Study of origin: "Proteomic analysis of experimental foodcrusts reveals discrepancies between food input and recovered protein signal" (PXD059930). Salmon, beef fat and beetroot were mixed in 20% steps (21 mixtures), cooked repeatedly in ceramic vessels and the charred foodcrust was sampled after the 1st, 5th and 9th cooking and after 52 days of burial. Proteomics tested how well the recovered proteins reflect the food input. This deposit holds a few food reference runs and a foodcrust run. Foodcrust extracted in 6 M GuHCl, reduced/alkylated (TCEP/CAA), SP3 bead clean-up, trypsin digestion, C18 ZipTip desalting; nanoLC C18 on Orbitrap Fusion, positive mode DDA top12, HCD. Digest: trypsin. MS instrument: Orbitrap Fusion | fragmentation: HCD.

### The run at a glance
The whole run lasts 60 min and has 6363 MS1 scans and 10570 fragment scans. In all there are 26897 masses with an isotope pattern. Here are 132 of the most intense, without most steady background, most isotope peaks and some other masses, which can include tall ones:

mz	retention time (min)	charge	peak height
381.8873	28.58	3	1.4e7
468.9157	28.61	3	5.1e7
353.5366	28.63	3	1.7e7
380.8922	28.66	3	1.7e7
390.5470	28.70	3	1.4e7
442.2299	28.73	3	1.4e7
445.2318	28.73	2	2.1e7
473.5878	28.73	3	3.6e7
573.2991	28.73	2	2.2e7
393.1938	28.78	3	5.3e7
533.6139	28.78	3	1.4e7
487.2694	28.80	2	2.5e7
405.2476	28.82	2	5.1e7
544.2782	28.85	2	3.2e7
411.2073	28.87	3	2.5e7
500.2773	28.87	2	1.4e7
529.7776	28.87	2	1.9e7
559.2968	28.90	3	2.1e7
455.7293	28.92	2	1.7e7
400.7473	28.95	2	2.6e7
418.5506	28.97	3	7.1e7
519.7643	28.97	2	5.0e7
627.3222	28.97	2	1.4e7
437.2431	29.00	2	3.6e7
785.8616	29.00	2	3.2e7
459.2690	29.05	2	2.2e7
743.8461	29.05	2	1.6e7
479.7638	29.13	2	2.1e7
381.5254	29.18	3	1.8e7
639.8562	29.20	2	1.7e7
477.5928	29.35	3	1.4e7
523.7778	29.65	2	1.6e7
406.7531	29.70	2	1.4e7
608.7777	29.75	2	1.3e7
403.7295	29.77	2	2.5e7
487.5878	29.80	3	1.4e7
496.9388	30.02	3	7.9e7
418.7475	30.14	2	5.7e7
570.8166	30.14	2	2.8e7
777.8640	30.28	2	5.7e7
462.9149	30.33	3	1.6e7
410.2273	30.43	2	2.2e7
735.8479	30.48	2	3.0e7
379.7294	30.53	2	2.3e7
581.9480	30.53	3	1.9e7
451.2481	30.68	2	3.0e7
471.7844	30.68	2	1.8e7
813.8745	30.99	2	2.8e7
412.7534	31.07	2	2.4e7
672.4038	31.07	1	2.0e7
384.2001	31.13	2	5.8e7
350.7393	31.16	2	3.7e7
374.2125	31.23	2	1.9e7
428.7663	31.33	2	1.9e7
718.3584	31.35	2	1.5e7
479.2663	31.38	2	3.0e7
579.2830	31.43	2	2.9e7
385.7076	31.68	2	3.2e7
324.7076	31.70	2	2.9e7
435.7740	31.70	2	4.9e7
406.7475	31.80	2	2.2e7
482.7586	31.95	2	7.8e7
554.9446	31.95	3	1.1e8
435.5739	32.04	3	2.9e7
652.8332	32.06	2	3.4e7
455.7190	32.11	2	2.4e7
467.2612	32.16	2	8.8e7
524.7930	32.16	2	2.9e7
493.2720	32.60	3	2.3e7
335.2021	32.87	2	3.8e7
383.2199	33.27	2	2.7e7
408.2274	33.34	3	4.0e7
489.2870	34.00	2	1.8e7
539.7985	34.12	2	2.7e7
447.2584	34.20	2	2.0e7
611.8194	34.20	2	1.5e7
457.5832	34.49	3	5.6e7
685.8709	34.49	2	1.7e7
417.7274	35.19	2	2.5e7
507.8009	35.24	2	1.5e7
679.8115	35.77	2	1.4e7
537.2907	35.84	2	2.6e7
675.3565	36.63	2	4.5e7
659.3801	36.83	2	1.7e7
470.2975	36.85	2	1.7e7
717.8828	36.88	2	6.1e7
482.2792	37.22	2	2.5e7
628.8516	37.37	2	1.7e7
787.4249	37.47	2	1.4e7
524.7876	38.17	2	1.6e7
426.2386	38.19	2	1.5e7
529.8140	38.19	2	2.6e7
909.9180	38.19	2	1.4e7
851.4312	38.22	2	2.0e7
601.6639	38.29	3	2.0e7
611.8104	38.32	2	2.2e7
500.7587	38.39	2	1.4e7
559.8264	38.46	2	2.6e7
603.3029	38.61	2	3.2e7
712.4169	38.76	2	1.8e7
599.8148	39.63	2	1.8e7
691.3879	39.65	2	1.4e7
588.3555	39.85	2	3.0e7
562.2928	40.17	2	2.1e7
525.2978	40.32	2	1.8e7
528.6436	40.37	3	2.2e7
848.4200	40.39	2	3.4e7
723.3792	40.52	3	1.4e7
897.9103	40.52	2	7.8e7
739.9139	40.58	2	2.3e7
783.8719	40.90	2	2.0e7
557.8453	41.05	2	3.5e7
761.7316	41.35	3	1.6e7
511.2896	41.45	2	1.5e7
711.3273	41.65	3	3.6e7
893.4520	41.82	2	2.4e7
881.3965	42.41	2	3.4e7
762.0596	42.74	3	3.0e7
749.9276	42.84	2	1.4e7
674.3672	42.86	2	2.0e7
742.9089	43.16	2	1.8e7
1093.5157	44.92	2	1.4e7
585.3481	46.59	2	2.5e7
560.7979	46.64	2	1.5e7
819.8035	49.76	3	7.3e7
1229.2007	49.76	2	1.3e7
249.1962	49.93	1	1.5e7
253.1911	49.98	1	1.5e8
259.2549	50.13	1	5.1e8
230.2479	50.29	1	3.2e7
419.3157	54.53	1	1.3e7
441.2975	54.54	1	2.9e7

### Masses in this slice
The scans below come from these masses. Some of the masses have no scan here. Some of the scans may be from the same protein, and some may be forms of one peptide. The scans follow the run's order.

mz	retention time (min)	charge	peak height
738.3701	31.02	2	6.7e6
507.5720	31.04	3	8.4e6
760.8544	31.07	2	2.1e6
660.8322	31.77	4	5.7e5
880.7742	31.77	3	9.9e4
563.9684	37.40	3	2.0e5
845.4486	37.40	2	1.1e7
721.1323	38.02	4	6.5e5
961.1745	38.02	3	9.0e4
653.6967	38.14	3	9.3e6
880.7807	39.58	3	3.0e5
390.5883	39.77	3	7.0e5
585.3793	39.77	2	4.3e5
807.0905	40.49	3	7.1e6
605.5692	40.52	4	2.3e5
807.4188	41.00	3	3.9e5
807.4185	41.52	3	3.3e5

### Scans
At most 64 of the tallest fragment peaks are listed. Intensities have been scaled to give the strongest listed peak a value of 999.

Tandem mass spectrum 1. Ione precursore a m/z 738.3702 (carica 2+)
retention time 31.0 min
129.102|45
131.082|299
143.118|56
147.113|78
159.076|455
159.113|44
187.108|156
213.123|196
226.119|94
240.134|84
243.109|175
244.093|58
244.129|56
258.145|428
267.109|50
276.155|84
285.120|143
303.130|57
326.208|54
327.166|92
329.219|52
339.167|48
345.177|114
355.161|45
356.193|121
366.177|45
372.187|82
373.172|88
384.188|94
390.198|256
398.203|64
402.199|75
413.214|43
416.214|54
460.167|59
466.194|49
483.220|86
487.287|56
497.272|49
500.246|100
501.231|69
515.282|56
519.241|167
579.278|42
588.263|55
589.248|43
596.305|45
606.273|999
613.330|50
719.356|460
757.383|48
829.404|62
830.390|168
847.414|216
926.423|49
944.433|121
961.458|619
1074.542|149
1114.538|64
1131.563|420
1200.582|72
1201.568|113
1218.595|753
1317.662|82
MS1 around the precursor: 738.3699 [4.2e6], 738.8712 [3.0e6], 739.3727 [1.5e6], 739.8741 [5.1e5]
Assigned peaks:
- y1 +K, 147.113
- y2 +E, 276.155
- y3 +N, 390.198
- y4 +E, 519.241
- y5 +S, 606.273
- y6 +I, 719.356
- y7 +Q, 847.414
- y8 +N, 961.458
- y9 +L, 1074.542
- y10 +G, 1131.563
- y11 +S, 1218.595
- y12 +V, 1317.662
- b2 +SA, 159.076
- b3 +V, 258.145
- b4 +S, 345.177
- b5 +G, 402.199
- b6 +L, 515.282
- b8 +NQ, 757.383
- b12, 1200.582
- y1-H2O, 129.102
- y3-H2O, 372.187
- y3-NH3, 373.172
- y4-H2O, 501.231
- y5-H2O, 588.263
- y5-NH3, 589.248
- y7-H2O, 829.404
- y7-NH3, 830.390
- y8-NH3, 944.433
- y10-NH3, 1114.538
- y11-NH3, 1201.568
- b3-H2O, 240.134
- b4-H2O, 327.166
- b5-H2O, 384.188
- b6-H2O, 497.272
- a2, 131.082
- a6, 487.287
- internal-VS-CO, 159.113
- internal-VS, 187.108
- internal-VSG-H2O, 226.119
- internal-NQ, 243.109
- internal-EN, 244.093
- internal-VSG, 244.129
- internal-LNQ, 356.193
- internal-GLNQ, 413.214
- internal-SENE, 460.167
First choice: SAVSGLNQISENEK, probability 0.99
From: UTP--glucose-1-phosphate uridylyltransferase (BVRB_4g096640, A0A0J8BDJ4)

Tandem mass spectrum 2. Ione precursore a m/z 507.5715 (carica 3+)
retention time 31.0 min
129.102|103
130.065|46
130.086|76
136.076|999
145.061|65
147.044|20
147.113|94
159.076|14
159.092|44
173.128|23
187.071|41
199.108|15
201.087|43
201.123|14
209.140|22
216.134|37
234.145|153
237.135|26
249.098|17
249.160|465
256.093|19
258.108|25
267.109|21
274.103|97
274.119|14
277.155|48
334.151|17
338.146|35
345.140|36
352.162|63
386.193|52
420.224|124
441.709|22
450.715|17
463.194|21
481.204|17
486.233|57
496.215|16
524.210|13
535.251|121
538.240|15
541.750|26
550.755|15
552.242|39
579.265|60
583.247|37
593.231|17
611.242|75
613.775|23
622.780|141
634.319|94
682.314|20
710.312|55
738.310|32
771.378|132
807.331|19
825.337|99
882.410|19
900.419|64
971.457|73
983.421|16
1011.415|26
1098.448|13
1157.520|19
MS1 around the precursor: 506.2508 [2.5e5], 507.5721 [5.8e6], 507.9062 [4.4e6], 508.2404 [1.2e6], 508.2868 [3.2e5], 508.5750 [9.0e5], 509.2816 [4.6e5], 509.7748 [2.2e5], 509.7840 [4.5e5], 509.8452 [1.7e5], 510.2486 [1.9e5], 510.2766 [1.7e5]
Assigned peaks:
- y1 +K, 147.113
- y2 +S, 234.145
- y3 +W, 420.224
- y4 +D, 535.251
- y5 +V, 634.319
- y6 +H, 771.378
- y6 2+, 386.193
- y7 +E, 900.419
- y7 2+, 450.715
- y8 +A, 971.457
- y8 2+, 486.233
- y9 2+ +E, 550.755
- y10 +G, 1157.520
- y10 2+, 579.265
- y11 2+ +S, 622.780
- b2 +YL, 277.155
- y1-H2O, 129.102
- y1-NH3, 130.086
- y2-H2O, 216.134
- y7-H2O, 882.410
- y7-H2O 2+, 441.709
- y9-H2O 2+, 541.750
- y11-H2O 2+, 613.775
- a2, 249.160
- internal-SG, 145.061
- internal-GE-CO, 159.076
- internal-LS-CO, 173.128
- internal-GE, 187.071
- internal-EA, 201.087
- internal-LS, 201.123
- internal-HV-CO, 209.140
- internal-HV, 237.135
- internal-EH-H2O, 249.098
- internal-SGE-H2O, 256.093
- internal-GEA, 258.108
- internal-EH, 267.109
- internal-SGE, 274.103
- internal-WS, 274.119
- internal-AEH, 338.146
- internal-SGEA, 345.140
- internal-HVD, 352.162
- internal-EHVD, 481.204
- internal-HVDW, 538.240
- Y immonium, 136.076
- W immonium, 159.092
First choice: YLSGEAEHVDWSK, probability 0.99
From: UTP--glucose-1-phosphate uridylyltransferase (BVRB_4g096640, A0A0J8BDJ4)

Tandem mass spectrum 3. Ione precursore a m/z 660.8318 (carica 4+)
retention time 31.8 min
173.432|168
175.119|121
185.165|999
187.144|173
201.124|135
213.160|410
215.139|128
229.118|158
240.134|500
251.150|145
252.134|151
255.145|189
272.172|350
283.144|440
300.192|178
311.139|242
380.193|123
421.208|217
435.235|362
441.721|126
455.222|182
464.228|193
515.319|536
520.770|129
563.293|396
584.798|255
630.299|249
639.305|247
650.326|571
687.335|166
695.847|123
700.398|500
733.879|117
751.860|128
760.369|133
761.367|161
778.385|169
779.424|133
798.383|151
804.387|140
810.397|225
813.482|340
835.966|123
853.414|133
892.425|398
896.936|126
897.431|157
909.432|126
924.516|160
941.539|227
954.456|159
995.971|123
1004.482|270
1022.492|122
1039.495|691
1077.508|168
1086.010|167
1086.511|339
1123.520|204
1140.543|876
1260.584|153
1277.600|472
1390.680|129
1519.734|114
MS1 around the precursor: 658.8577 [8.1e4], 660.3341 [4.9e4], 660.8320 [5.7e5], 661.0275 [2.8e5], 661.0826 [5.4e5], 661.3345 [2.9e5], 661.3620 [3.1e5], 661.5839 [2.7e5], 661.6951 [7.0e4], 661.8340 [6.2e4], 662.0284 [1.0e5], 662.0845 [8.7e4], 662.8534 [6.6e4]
Assigned peaks:
- y1 +R, 175.119
- y2 +P, 272.172
- y3 +Y, 435.235
- y4 +Q, 563.293
- y5 +S, 650.326
- y6 +Q, 778.385
- y7 +N, 892.425
- y8 +F, 1039.495
- y9 +T, 1140.543
- y10 +H, 1277.600
- y10 2+, 639.305
- y11 +I, 1390.680
- y11 2+, 695.847
- y12 +E, 1519.734
- y12 2+, 760.369
- y14 2+ +SV, 853.414
- y15 2+ +S, 896.936
- y17 2+ +TN, 1004.482
- y18 2+ +Y, 1086.010
- b2 +IV, 213.160
- y2-NH3, 255.145
- y9-NH3, 1123.520
- y10-NH3, 1260.584
- y10-H2O 2+, 630.299
- y11-NH3 2+, 687.335
- y12-NH3 2+, 751.860
- y17-NH3 2+, 995.971
- a2, 185.165
- internal-VE-CO, 201.124
- internal-VE, 229.118
- internal-IH, 251.150
- internal-EIH, 380.193
- internal-EKY, 421.208
- y15 2+ isotope, 897.431
- y18 2+ isotope, 1086.511
First choice: IVEKYTNSSVEIHTFNQSQYPR, probability 0.99
From: UTP--glucose-1-phosphate uridylyltransferase (BVRB_4g096640, A0A0J8BDJ4)

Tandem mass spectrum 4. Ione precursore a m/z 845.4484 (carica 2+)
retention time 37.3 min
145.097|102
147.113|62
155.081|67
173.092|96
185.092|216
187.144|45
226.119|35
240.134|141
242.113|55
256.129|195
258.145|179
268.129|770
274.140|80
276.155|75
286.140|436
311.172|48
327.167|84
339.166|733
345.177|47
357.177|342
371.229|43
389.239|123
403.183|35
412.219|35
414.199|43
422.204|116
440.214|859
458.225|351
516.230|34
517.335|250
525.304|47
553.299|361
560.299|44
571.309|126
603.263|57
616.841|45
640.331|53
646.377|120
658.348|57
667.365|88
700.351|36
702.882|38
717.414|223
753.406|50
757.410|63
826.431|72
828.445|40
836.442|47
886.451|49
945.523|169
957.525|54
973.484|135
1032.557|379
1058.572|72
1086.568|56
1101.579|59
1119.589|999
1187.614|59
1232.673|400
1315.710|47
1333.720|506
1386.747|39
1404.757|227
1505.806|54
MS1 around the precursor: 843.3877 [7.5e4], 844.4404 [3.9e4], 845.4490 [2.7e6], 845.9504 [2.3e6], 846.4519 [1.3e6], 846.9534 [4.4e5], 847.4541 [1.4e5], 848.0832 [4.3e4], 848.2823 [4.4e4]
Assigned peaks:
- y1 +K, 147.113
- y2 +E, 276.155
- y3 +L, 389.239
- y4 +K, 517.335
- y5 +E, 646.377
- y6 +A, 717.414
- y8 +VE, 945.523
- y9 +S, 1032.557
- y10 +S, 1119.589
- y10 2+, 560.299
- y11 +L, 1232.673
- y11 2+, 616.841
- y12 +T, 1333.720
- y12 2+, 667.365
- y13 +A, 1404.757
- y13 2+, 702.882
- y14 +T, 1505.806
- y14 2+, 753.406
- b2 +(+42.01)-AA, 185.092
- b3 +T, 286.140
- b4 +A, 357.177
- b5 +T, 458.225
- b6 +L, 571.309
- b10, 973.484
- y3-H2O, 371.229
- y7-H2O, 828.445
- y10-H2O, 1101.579
- y12-H2O, 1315.710
- y13-H2O, 1386.747
- b3-H2O, 268.129
- b4-H2O, 339.166
- b5-H2O, 440.214
- b6-H2O, 553.299
- b7-H2O, 640.331
- b9-H2O, 826.431
- a3, 258.145
- precursor-H2O 2+, 836.442
- internal-AT-CO, 145.097
- internal-AT-H2O, 155.081
- internal-AT, 173.092
- internal-TAT-H2O, 256.129
- internal-TAT, 274.140
- internal-ATAT, 345.177
- internal-SSVE, 403.183
First choice: (+42.01)-AATATLSSVEAEKLEK, probability 0.99
From: UTP--glucose-1-phosphate uridylyltransferase (BVRB_4g096640, A0A0J8BDJ4)

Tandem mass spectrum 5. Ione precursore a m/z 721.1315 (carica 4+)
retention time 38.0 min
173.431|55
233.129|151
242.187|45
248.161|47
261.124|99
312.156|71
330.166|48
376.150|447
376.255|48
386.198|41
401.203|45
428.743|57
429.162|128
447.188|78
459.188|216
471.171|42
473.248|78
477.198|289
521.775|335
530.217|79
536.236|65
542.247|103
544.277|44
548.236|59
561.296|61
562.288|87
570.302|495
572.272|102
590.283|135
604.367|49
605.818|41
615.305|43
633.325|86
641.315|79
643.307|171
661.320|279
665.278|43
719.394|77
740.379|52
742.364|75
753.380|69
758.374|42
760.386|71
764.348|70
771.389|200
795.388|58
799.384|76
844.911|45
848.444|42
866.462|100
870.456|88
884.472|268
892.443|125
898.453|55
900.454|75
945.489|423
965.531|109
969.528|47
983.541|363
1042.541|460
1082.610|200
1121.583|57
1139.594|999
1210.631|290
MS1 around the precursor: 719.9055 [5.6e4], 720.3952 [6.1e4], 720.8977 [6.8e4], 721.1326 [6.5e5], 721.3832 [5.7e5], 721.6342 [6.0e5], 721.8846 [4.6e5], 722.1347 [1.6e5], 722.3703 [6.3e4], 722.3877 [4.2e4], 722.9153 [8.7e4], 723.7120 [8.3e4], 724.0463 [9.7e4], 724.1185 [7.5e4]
Assigned peaks:
- y2 +TK, 248.161
- y3 +K, 376.255
- y5 +EV, 604.367
- y6 +D, 719.394
- y7 +E, 848.444
- y8 +P, 945.489
- y8 2+, 473.248
- y9 +P, 1042.541
- y9 2+, 521.775
- y10 +P, 1139.594
- y10 2+, 570.302
- y11 +A, 1210.631
- y11 2+, 605.818
- y16 2+, 900.454
- b2 +IK, 242.187
- b7, 771.389
- b7 2+, 386.198
- b8 +I, 884.472
- b9 +V, 983.541
- b10 +V, 1082.610
- y10-H2O, 1121.583
- y10-H2O 2+, 561.296
- b7-H2O, 753.380
- b8-H2O, 866.462
- b9-H2O, 965.531
- internal-PY-CO, 233.129
- internal-PY, 261.124
- internal-DTI-H2O, 312.156
- internal-DTI, 330.166
- internal-PYD, 376.150
- internal-DTIA, 401.203
- internal-PTDD, 429.162
- internal-PEDE, 471.171
- internal-PYDT, 477.198
- internal-PPPED, 536.236
- internal-PTDDI, 542.247
- internal-PYDTI, 590.283
- internal-PTDDIV, 641.315
- internal-PYDTIA, 661.320
- internal-PPPEDE, 665.278
First choice: IKTPTDDIVVPYDTIAPPPEDEVKTK, probability 0.99
From: UTP--glucose-1-phosphate uridylyltransferase (BVRB_4g096640, A0A0J8BDJ4)

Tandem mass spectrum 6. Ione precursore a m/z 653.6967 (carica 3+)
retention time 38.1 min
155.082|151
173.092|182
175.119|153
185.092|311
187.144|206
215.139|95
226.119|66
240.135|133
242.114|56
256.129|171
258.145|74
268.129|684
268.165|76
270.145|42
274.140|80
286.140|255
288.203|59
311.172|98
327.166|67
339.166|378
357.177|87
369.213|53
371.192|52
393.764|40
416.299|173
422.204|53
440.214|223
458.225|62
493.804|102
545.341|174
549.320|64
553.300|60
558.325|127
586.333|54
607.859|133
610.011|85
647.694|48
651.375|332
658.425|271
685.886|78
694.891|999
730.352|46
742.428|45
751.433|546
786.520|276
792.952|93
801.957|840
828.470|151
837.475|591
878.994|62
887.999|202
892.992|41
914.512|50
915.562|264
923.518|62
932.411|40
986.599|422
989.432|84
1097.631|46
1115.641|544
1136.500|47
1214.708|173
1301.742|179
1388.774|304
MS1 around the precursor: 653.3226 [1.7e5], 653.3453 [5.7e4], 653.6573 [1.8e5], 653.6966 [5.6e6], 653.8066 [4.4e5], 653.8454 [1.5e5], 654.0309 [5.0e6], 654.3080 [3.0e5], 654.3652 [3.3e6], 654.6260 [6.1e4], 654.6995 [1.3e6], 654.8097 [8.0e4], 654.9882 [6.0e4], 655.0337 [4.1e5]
Relative to scan 4, the neutral mass is about 269.19 Da heavier. Shared peaks include scan 4's b2, b3, b4 and b5. Shifted by that mass: scan 4's y1 to 416.299 (y3 here), y2 to 545.341 (y4 here), y3 to 658.425 (y5 here), y4 to 786.520 (y6 here), y5 to 915.562 (y7 here).
Assigned peaks:
- y1 +R, 175.119
- y2 +L, 288.203
- y3 +K, 416.299
- y4 +E, 545.341
- y5 +L, 658.425
- y6 +K, 786.520
- y6 2+, 393.764
- y7 +E, 915.562
- y8 +A, 986.599
- y8 2+, 493.804
- y9 +E, 1115.641
- y9 2+, 558.325
- y10 +V, 1214.708
- y10 2+, 607.859
- y11 +S, 1301.742
- y11 2+, 651.375
- y12 +S, 1388.774
- y12 2+, 694.891
- y13 2+ +L, 751.433
- y14 2+ +T, 801.957
- y15 2+ +A, 837.475
- y16 2+ +T, 887.999
- y17 2+ +A, 923.518
- b2 +(+42.01)-AA, 185.092
- b3 +T, 286.140
- b4 +A, 357.177
- b5 +T, 458.225
- b17 2+, 892.992
- y9-H2O, 1097.631
- y9-H2O 2+, 549.320
- y12-H2O 2+, 685.886
- y13-H2O 2+, 742.428
- y14-H2O 2+, 792.952
- y15-H2O 2+, 828.470
- y16-H2O 2+, 878.994
- y17-H2O 2+, 914.512
- b3-H2O, 268.129
- b4-H2O, 339.166
- b5-H2O, 440.214
- b6-H2O, 553.300
- a3, 258.145
- precursor-H2O 3+, 647.694
- internal-AT-H2O, 155.082
- internal-AT, 173.092
- internal-TL-CO, 187.144
- internal-TL, 215.139
- internal-TAT-H2O, 256.129
- internal-TAT, 274.140
First choice: (+42.01)-AATATLSSVEAEKLEKLR, probability 0.99
From: UTP--glucose-1-phosphate uridylyltransferase (BVRB_4g096640, A0A0J8BDJ4)

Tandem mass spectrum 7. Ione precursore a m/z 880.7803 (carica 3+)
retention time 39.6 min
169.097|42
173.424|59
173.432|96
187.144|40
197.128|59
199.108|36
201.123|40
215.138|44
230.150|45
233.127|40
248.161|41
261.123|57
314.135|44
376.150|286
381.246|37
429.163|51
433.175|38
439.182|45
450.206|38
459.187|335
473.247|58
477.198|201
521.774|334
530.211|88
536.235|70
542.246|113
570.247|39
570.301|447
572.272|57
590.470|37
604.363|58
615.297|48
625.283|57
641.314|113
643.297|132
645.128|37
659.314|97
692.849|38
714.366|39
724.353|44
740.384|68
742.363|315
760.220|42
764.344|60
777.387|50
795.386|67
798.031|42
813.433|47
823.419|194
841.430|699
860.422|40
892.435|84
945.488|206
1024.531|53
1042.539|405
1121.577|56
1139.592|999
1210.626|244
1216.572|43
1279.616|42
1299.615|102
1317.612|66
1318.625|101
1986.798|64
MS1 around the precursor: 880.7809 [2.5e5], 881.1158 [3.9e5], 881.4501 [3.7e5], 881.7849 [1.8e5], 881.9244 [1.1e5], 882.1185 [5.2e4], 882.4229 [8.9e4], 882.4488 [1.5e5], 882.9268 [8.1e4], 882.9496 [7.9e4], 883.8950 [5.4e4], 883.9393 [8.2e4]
Against scan 5, this peptide measures about 241.18 Da lighter. Shared peaks include that scan's y5, y8, y8 2+, y9, y9 2+, y10, y10 2+ and y11. Moved by the same mass: that scan's b7 to 530.211 (b5 here), b8 to 643.297 (b6 here), b9 to 742.363 (b7 here), b10 to 841.430 (b8 here).
Assigned peaks:
- y2 +TK, 248.161
- y5 +EVK, 604.363
- y8 +PED, 945.488
- y8 2+, 473.247
- y9 +P, 1042.539
- y9 2+, 521.774
- y10 +P, 1139.592
- y10 2+, 570.301
- y11 +A, 1210.626
- b2 +TP, 199.108
- b5 +TDD, 530.211
- b6 +I, 643.297
- b7 +V, 742.363
- b8 +V, 841.430
- b11 +PYD, 1216.572
- b12 +T, 1317.612
- y2-H2O, 230.150
- y9-H2O, 1024.531
- y10-H2O, 1121.577
- b6-H2O, 625.283
- b7-H2O, 724.353
- b8-H2O, 823.419
- b12-H2O, 1299.615
- a6, 615.297
- a7, 714.366
- a8, 813.433
- internal-AP, 169.097
- internal-TI-CO, 187.144
- internal-VP, 197.128
- internal-TI, 215.138
- internal-PY-CO, 233.127
- internal-PY, 261.123
- internal-PTD, 314.135
- internal-PYD, 376.150
- internal-PTDD, 429.163
- internal-PPED, 439.182
- internal-PYDT, 477.198
- internal-PPPED, 536.235
- internal-PTDDI, 542.246
- internal-PTDDIV, 641.314
- b12 isotope, 1318.625
First choice: TPTDDIVVPYDTIAPPPEDEVKTK, probability 0.98
From: UTP--glucose-1-phosphate uridylyltransferase (BVRB_4g096640, A0A0J8BDJ4)

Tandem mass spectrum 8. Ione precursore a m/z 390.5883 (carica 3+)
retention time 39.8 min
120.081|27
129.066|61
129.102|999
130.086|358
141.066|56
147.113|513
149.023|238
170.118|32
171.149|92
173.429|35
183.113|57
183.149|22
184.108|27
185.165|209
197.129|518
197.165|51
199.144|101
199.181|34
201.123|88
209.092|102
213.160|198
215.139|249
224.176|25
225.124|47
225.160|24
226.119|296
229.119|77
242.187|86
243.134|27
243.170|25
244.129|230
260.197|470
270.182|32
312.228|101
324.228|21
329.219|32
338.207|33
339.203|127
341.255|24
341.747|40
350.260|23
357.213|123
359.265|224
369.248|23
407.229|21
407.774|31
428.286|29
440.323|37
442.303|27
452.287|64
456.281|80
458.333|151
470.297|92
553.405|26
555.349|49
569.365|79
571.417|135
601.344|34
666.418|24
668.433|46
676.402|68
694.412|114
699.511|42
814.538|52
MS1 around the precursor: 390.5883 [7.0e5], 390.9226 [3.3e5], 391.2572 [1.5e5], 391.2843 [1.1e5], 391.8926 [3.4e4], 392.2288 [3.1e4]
Assigned peaks:
- y1 +K, 147.113
- y2 +L, 260.197
- y3 +V, 359.265
- y4 +V, 458.333
- y5 +L, 571.417
- y6 +K, 699.511
- y6 2+, 350.260
- y7 +D, 814.538
- y7 2+, 407.774
- b2 +EL, 243.134
- y1-H2O, 129.102
- y1-NH3, 130.086
- y2-H2O, 242.187
- y2-NH3, 243.170
- y3-H2O, 341.255
- y4-H2O, 440.323
- y6-NH3 2+, 341.747
- b2-H2O, 225.124
- b3-H2O, 338.207
- b6-H2O, 694.412
- a2, 215.139
- internal-LVV, 312.228
- internal-LDK, 357.213
- internal-DKLV, 456.281
- internal-LLDK, 470.297
First choice: ELLDKLVVLK, probability 0.99
From: UTP--glucose-1-phosphate uridylyltransferase (BVRB_4g096640, A0A0J8BDJ4)

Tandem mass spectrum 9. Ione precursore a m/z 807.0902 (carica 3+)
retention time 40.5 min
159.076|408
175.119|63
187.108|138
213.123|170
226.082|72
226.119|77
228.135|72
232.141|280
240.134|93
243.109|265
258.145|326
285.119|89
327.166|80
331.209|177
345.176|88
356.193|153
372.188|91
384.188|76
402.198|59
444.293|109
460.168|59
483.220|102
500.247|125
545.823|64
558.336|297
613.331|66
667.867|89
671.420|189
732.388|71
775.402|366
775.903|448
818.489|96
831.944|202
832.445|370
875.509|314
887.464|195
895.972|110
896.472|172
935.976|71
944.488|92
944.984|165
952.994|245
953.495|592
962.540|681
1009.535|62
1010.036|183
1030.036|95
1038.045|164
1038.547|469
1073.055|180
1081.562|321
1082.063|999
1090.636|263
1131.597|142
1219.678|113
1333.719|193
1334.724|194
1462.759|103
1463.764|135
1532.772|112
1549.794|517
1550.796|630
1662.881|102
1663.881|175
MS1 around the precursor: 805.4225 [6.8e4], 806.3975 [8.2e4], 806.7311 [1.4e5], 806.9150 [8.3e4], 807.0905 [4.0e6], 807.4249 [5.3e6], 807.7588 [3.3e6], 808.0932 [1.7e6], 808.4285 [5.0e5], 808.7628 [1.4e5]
Against scan 1, the neutral mass is about 943.52 Da heavier. The peaks in common include scan 1's b2, b3, b4 and b5. Shifted by that mass: scan 1's y1 to 1090.636 (y10 here), y2 to 1219.678 (y11 here), y3 to 1333.719 (y12 here), y4 to 1462.759 (y13 here), y5 to 1549.794 (y14 here).
Assigned peaks:
- y1 +R, 175.119
- y2 +G, 232.141
- y3 +V, 331.209
- y4 +L, 444.293
- y5 +N, 558.336
- y6 +I, 671.420
- y7 +F, 818.489
- y8 +G, 875.509
- y9 +S, 962.540
- y10 +K, 1090.636
- y10 2+, 545.823
- y11 +E, 1219.678
- y12 +N, 1333.719
- y13 +E, 1462.759
- y14 +S, 1549.794
- y14 2+, 775.402
- y15 +I, 1662.881
- y15 2+, 831.944
- y16 2+ +Q, 895.972
- y17 2+ +N, 952.994
- y18 2+ +L, 1009.535
- y19 2+ +G, 1038.045
- y20 2+ +S, 1081.562
- b2 +SA, 159.076
- b3 +V, 258.145
- b4 +S, 345.176
- b5 +G, 402.198
- y14-NH3, 1532.772
- y16-NH3 2+, 887.464
- y17-NH3 2+, 944.488
- y20-NH3 2+, 1073.055
- b3-H2O, 240.134
- b4-H2O, 327.166
- b5-H2O, 384.188
- internal-VS, 187.108
- internal-LN, 228.135
- internal-NQ, 243.109
- internal-LNQ, 356.193
- internal-NEK, 372.188
- internal-SENE, 460.168
- y14 2+ isotope, 775.903
- y15 2+ isotope, 832.445
- y16 2+ isotope, 896.472
- y17-NH3 2+ isotope, 944.984
- y12 isotope, 1334.724
- y13 isotope, 1463.764
- y14 isotope, 1550.796
- y15 isotope, 1663.881
First choice: SAVSGLNQISENEKSGFINLVGR, probability 0.99
From: UTP--glucose-1-phosphate uridylyltransferase (BVRB_4g096640, A0A0J8BDJ4)

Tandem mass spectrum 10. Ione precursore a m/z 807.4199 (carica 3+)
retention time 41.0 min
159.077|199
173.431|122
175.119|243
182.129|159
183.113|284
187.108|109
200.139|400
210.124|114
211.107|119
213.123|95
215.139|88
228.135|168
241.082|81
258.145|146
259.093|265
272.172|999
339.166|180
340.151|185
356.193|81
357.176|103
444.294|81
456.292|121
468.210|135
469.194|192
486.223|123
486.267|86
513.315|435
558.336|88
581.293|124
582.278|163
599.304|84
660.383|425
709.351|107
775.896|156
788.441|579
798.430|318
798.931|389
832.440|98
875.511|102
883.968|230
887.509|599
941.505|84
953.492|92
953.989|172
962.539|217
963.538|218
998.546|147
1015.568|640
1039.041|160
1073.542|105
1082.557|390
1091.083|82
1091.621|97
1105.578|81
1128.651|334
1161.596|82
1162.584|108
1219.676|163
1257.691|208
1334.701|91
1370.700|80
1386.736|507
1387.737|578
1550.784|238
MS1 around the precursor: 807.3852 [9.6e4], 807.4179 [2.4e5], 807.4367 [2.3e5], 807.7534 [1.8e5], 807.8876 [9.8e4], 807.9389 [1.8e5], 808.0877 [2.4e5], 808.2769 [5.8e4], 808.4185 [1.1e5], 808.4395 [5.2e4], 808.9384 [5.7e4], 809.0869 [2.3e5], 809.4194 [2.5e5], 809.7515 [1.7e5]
Against scan 9, the neutral mass is about 0.99 Da heavier. Shared peaks include scan 9's b2, b3, y1, y4, y5, y8, y9 and y11. Shifted by that mass, divided by the ion's charge: scan 9's y12 to 1334.701, y14 to 1550.784, y14 2+ to 775.896, y15 2+ to 832.440, y17 2+ to 953.492.
Assigned peaks:
- y1 +R, 175.119
- y4 +LVG, 444.294
- y5 +N, 558.336
- y8 +GFI, 875.511
- y9 +S, 962.539
- y11 +EK, 1219.676
- y12 +N(+0.98), 1334.701
- y14 +SE, 1550.784
- y14 2+, 775.896
- y15 2+ +I, 832.440
- y17 2+ +NQ, 953.492
- b2 +SA, 159.077
- b3 +V, 258.145
- y20-NH3 2+, 1073.542
- y17 2+ isotope, 953.989
- y9 isotope, 963.538
First choice: SAVSGLNQISEN(+0.98)EKSGFINLVGR, probability 0.85
From: UTP--glucose-1-phosphate uridylyltransferase (BVRB_4g096640, A0A0J8BDJ4)

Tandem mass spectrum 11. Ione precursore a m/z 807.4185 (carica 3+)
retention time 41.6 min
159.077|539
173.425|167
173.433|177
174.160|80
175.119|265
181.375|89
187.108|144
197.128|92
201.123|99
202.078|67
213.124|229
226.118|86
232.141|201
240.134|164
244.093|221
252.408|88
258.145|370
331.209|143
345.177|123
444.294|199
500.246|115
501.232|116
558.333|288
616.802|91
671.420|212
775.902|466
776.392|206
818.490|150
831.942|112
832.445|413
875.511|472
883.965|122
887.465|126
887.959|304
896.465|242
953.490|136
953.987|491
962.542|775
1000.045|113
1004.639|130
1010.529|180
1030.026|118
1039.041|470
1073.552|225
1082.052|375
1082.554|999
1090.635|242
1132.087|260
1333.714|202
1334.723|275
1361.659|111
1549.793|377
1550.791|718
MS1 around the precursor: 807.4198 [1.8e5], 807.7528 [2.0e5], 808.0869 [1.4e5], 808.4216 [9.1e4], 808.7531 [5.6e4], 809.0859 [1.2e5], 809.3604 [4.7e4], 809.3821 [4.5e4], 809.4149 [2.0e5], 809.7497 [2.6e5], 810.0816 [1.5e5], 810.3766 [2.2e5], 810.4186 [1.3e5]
Same precursor as scan 10. The peaks in common include scan 10's y4, y5, y8, y9, y14, y14 2+, y15 2+ and y17 2+.
Assigned peaks:
- y1 +R, 175.119
- y2 +G, 232.141
- y3 +V, 331.209
- y4 +L, 444.294
- y5 +N, 558.333
- y6 +I, 671.420
- y7 +F, 818.490
- y8 +G, 875.511
- y9 +S, 962.542
- y10 +K, 1090.635
- y14, 1550.791
- y14 2+, 775.902
- y15 2+ +I, 832.445
- y16 2+ +Q, 896.465
- y17 2+ +N, 953.490
- y20 2+ +SGL, 1082.052
- b2 +SA, 159.077
- b3 +V, 258.145
- b4 +S, 345.177
- y16-H2O 2+, 887.465
- y16-NH3 2+, 887.959
- y19-NH3 2+, 1030.026
- y20-NH3 2+, 1073.552
- b3-H2O, 240.134
- internal-VS, 187.108
- internal-IS, 201.123
First choice: SAVSGLNQISEN(+0.98)EKSGFINLVGR, probability 0.80; or SAVSGLNQ(+0.98)ISENEKSGFINLVGR, probability 0.05
Localization is not certain.
From: UTP--glucose-1-phosphate uridylyltransferase (BVRB_4g096640, A0A0J8BDJ4)

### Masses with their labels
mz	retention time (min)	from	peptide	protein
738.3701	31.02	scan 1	SAVSGLNQISENEK	UTP--glucose-1-phosphate uridylyltransferase (A0A0J8BDJ4)
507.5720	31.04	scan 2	YLSGEAEHVDWSK	UTP--glucose-1-phosphate uridylyltransferase (A0A0J8BDJ4)
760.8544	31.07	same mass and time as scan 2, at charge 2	YLSGEAEHVDWSK	UTP--glucose-1-phosphate uridylyltransferase (A0A0J8BDJ4)
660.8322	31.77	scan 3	IVEKYTNSSVEIHTFNQSQYPR	UTP--glucose-1-phosphate uridylyltransferase (A0A0J8BDJ4)
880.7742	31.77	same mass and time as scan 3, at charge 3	IVEKYTNSSVEIHTFNQSQYPR	UTP--glucose-1-phosphate uridylyltransferase (A0A0J8BDJ4)
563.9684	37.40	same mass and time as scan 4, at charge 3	(+42.01)-AATATLSSVEAEKLEK	UTP--glucose-1-phosphate uridylyltransferase (A0A0J8BDJ4)
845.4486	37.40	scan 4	(+42.01)-AATATLSSVEAEKLEK	UTP--glucose-1-phosphate uridylyltransferase (A0A0J8BDJ4)
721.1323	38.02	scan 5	IKTPTDDIVVPYDTIAPPPEDEVKTK	UTP--glucose-1-phosphate uridylyltransferase (A0A0J8BDJ4)
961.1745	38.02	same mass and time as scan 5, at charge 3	IKTPTDDIVVPYDTIAPPPEDEVKTK	UTP--glucose-1-phosphate uridylyltransferase (A0A0J8BDJ4)
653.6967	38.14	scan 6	(+42.01)-AATATLSSVEAEKLEKLR	UTP--glucose-1-phosphate uridylyltransferase (A0A0J8BDJ4)
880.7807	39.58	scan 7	TPTDDIVVPYDTIAPPPEDEVKTK	UTP--glucose-1-phosphate uridylyltransferase (A0A0J8BDJ4)
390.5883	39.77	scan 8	ELLDKLVVLK	UTP--glucose-1-phosphate uridylyltransferase (A0A0J8BDJ4)
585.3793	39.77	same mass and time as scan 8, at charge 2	ELLDKLVVLK	UTP--glucose-1-phosphate uridylyltransferase (A0A0J8BDJ4)
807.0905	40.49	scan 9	SAVSGLNQISENEKSGFINLVGR	UTP--glucose-1-phosphate uridylyltransferase (A0A0J8BDJ4)
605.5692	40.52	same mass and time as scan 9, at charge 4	SAVSGLNQISENEKSGFINLVGR	UTP--glucose-1-phosphate uridylyltransferase (A0A0J8BDJ4)
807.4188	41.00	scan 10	SAVSGLNQISEN(+0.98)EKSGFINLVGR	UTP--glucose-1-phosphate uridylyltransferase (A0A0J8BDJ4)
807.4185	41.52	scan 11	SAVSGLNQISEN(+0.98)EKSGFINLVGR (site uncertain)	UTP--glucose-1-phosphate uridylyltransferase (A0A0J8BDJ4)

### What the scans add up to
- Scans 1, 2, 3, 4, 5, 6, 7, 8, 9, 10 and 11: 9 peptides of UTP--glucose-1-phosphate uridylyltransferase (BVRB_4g096640, A0A0J8BDJ4). These scans cover residues 2-91 and 153-174 of its 476 residues.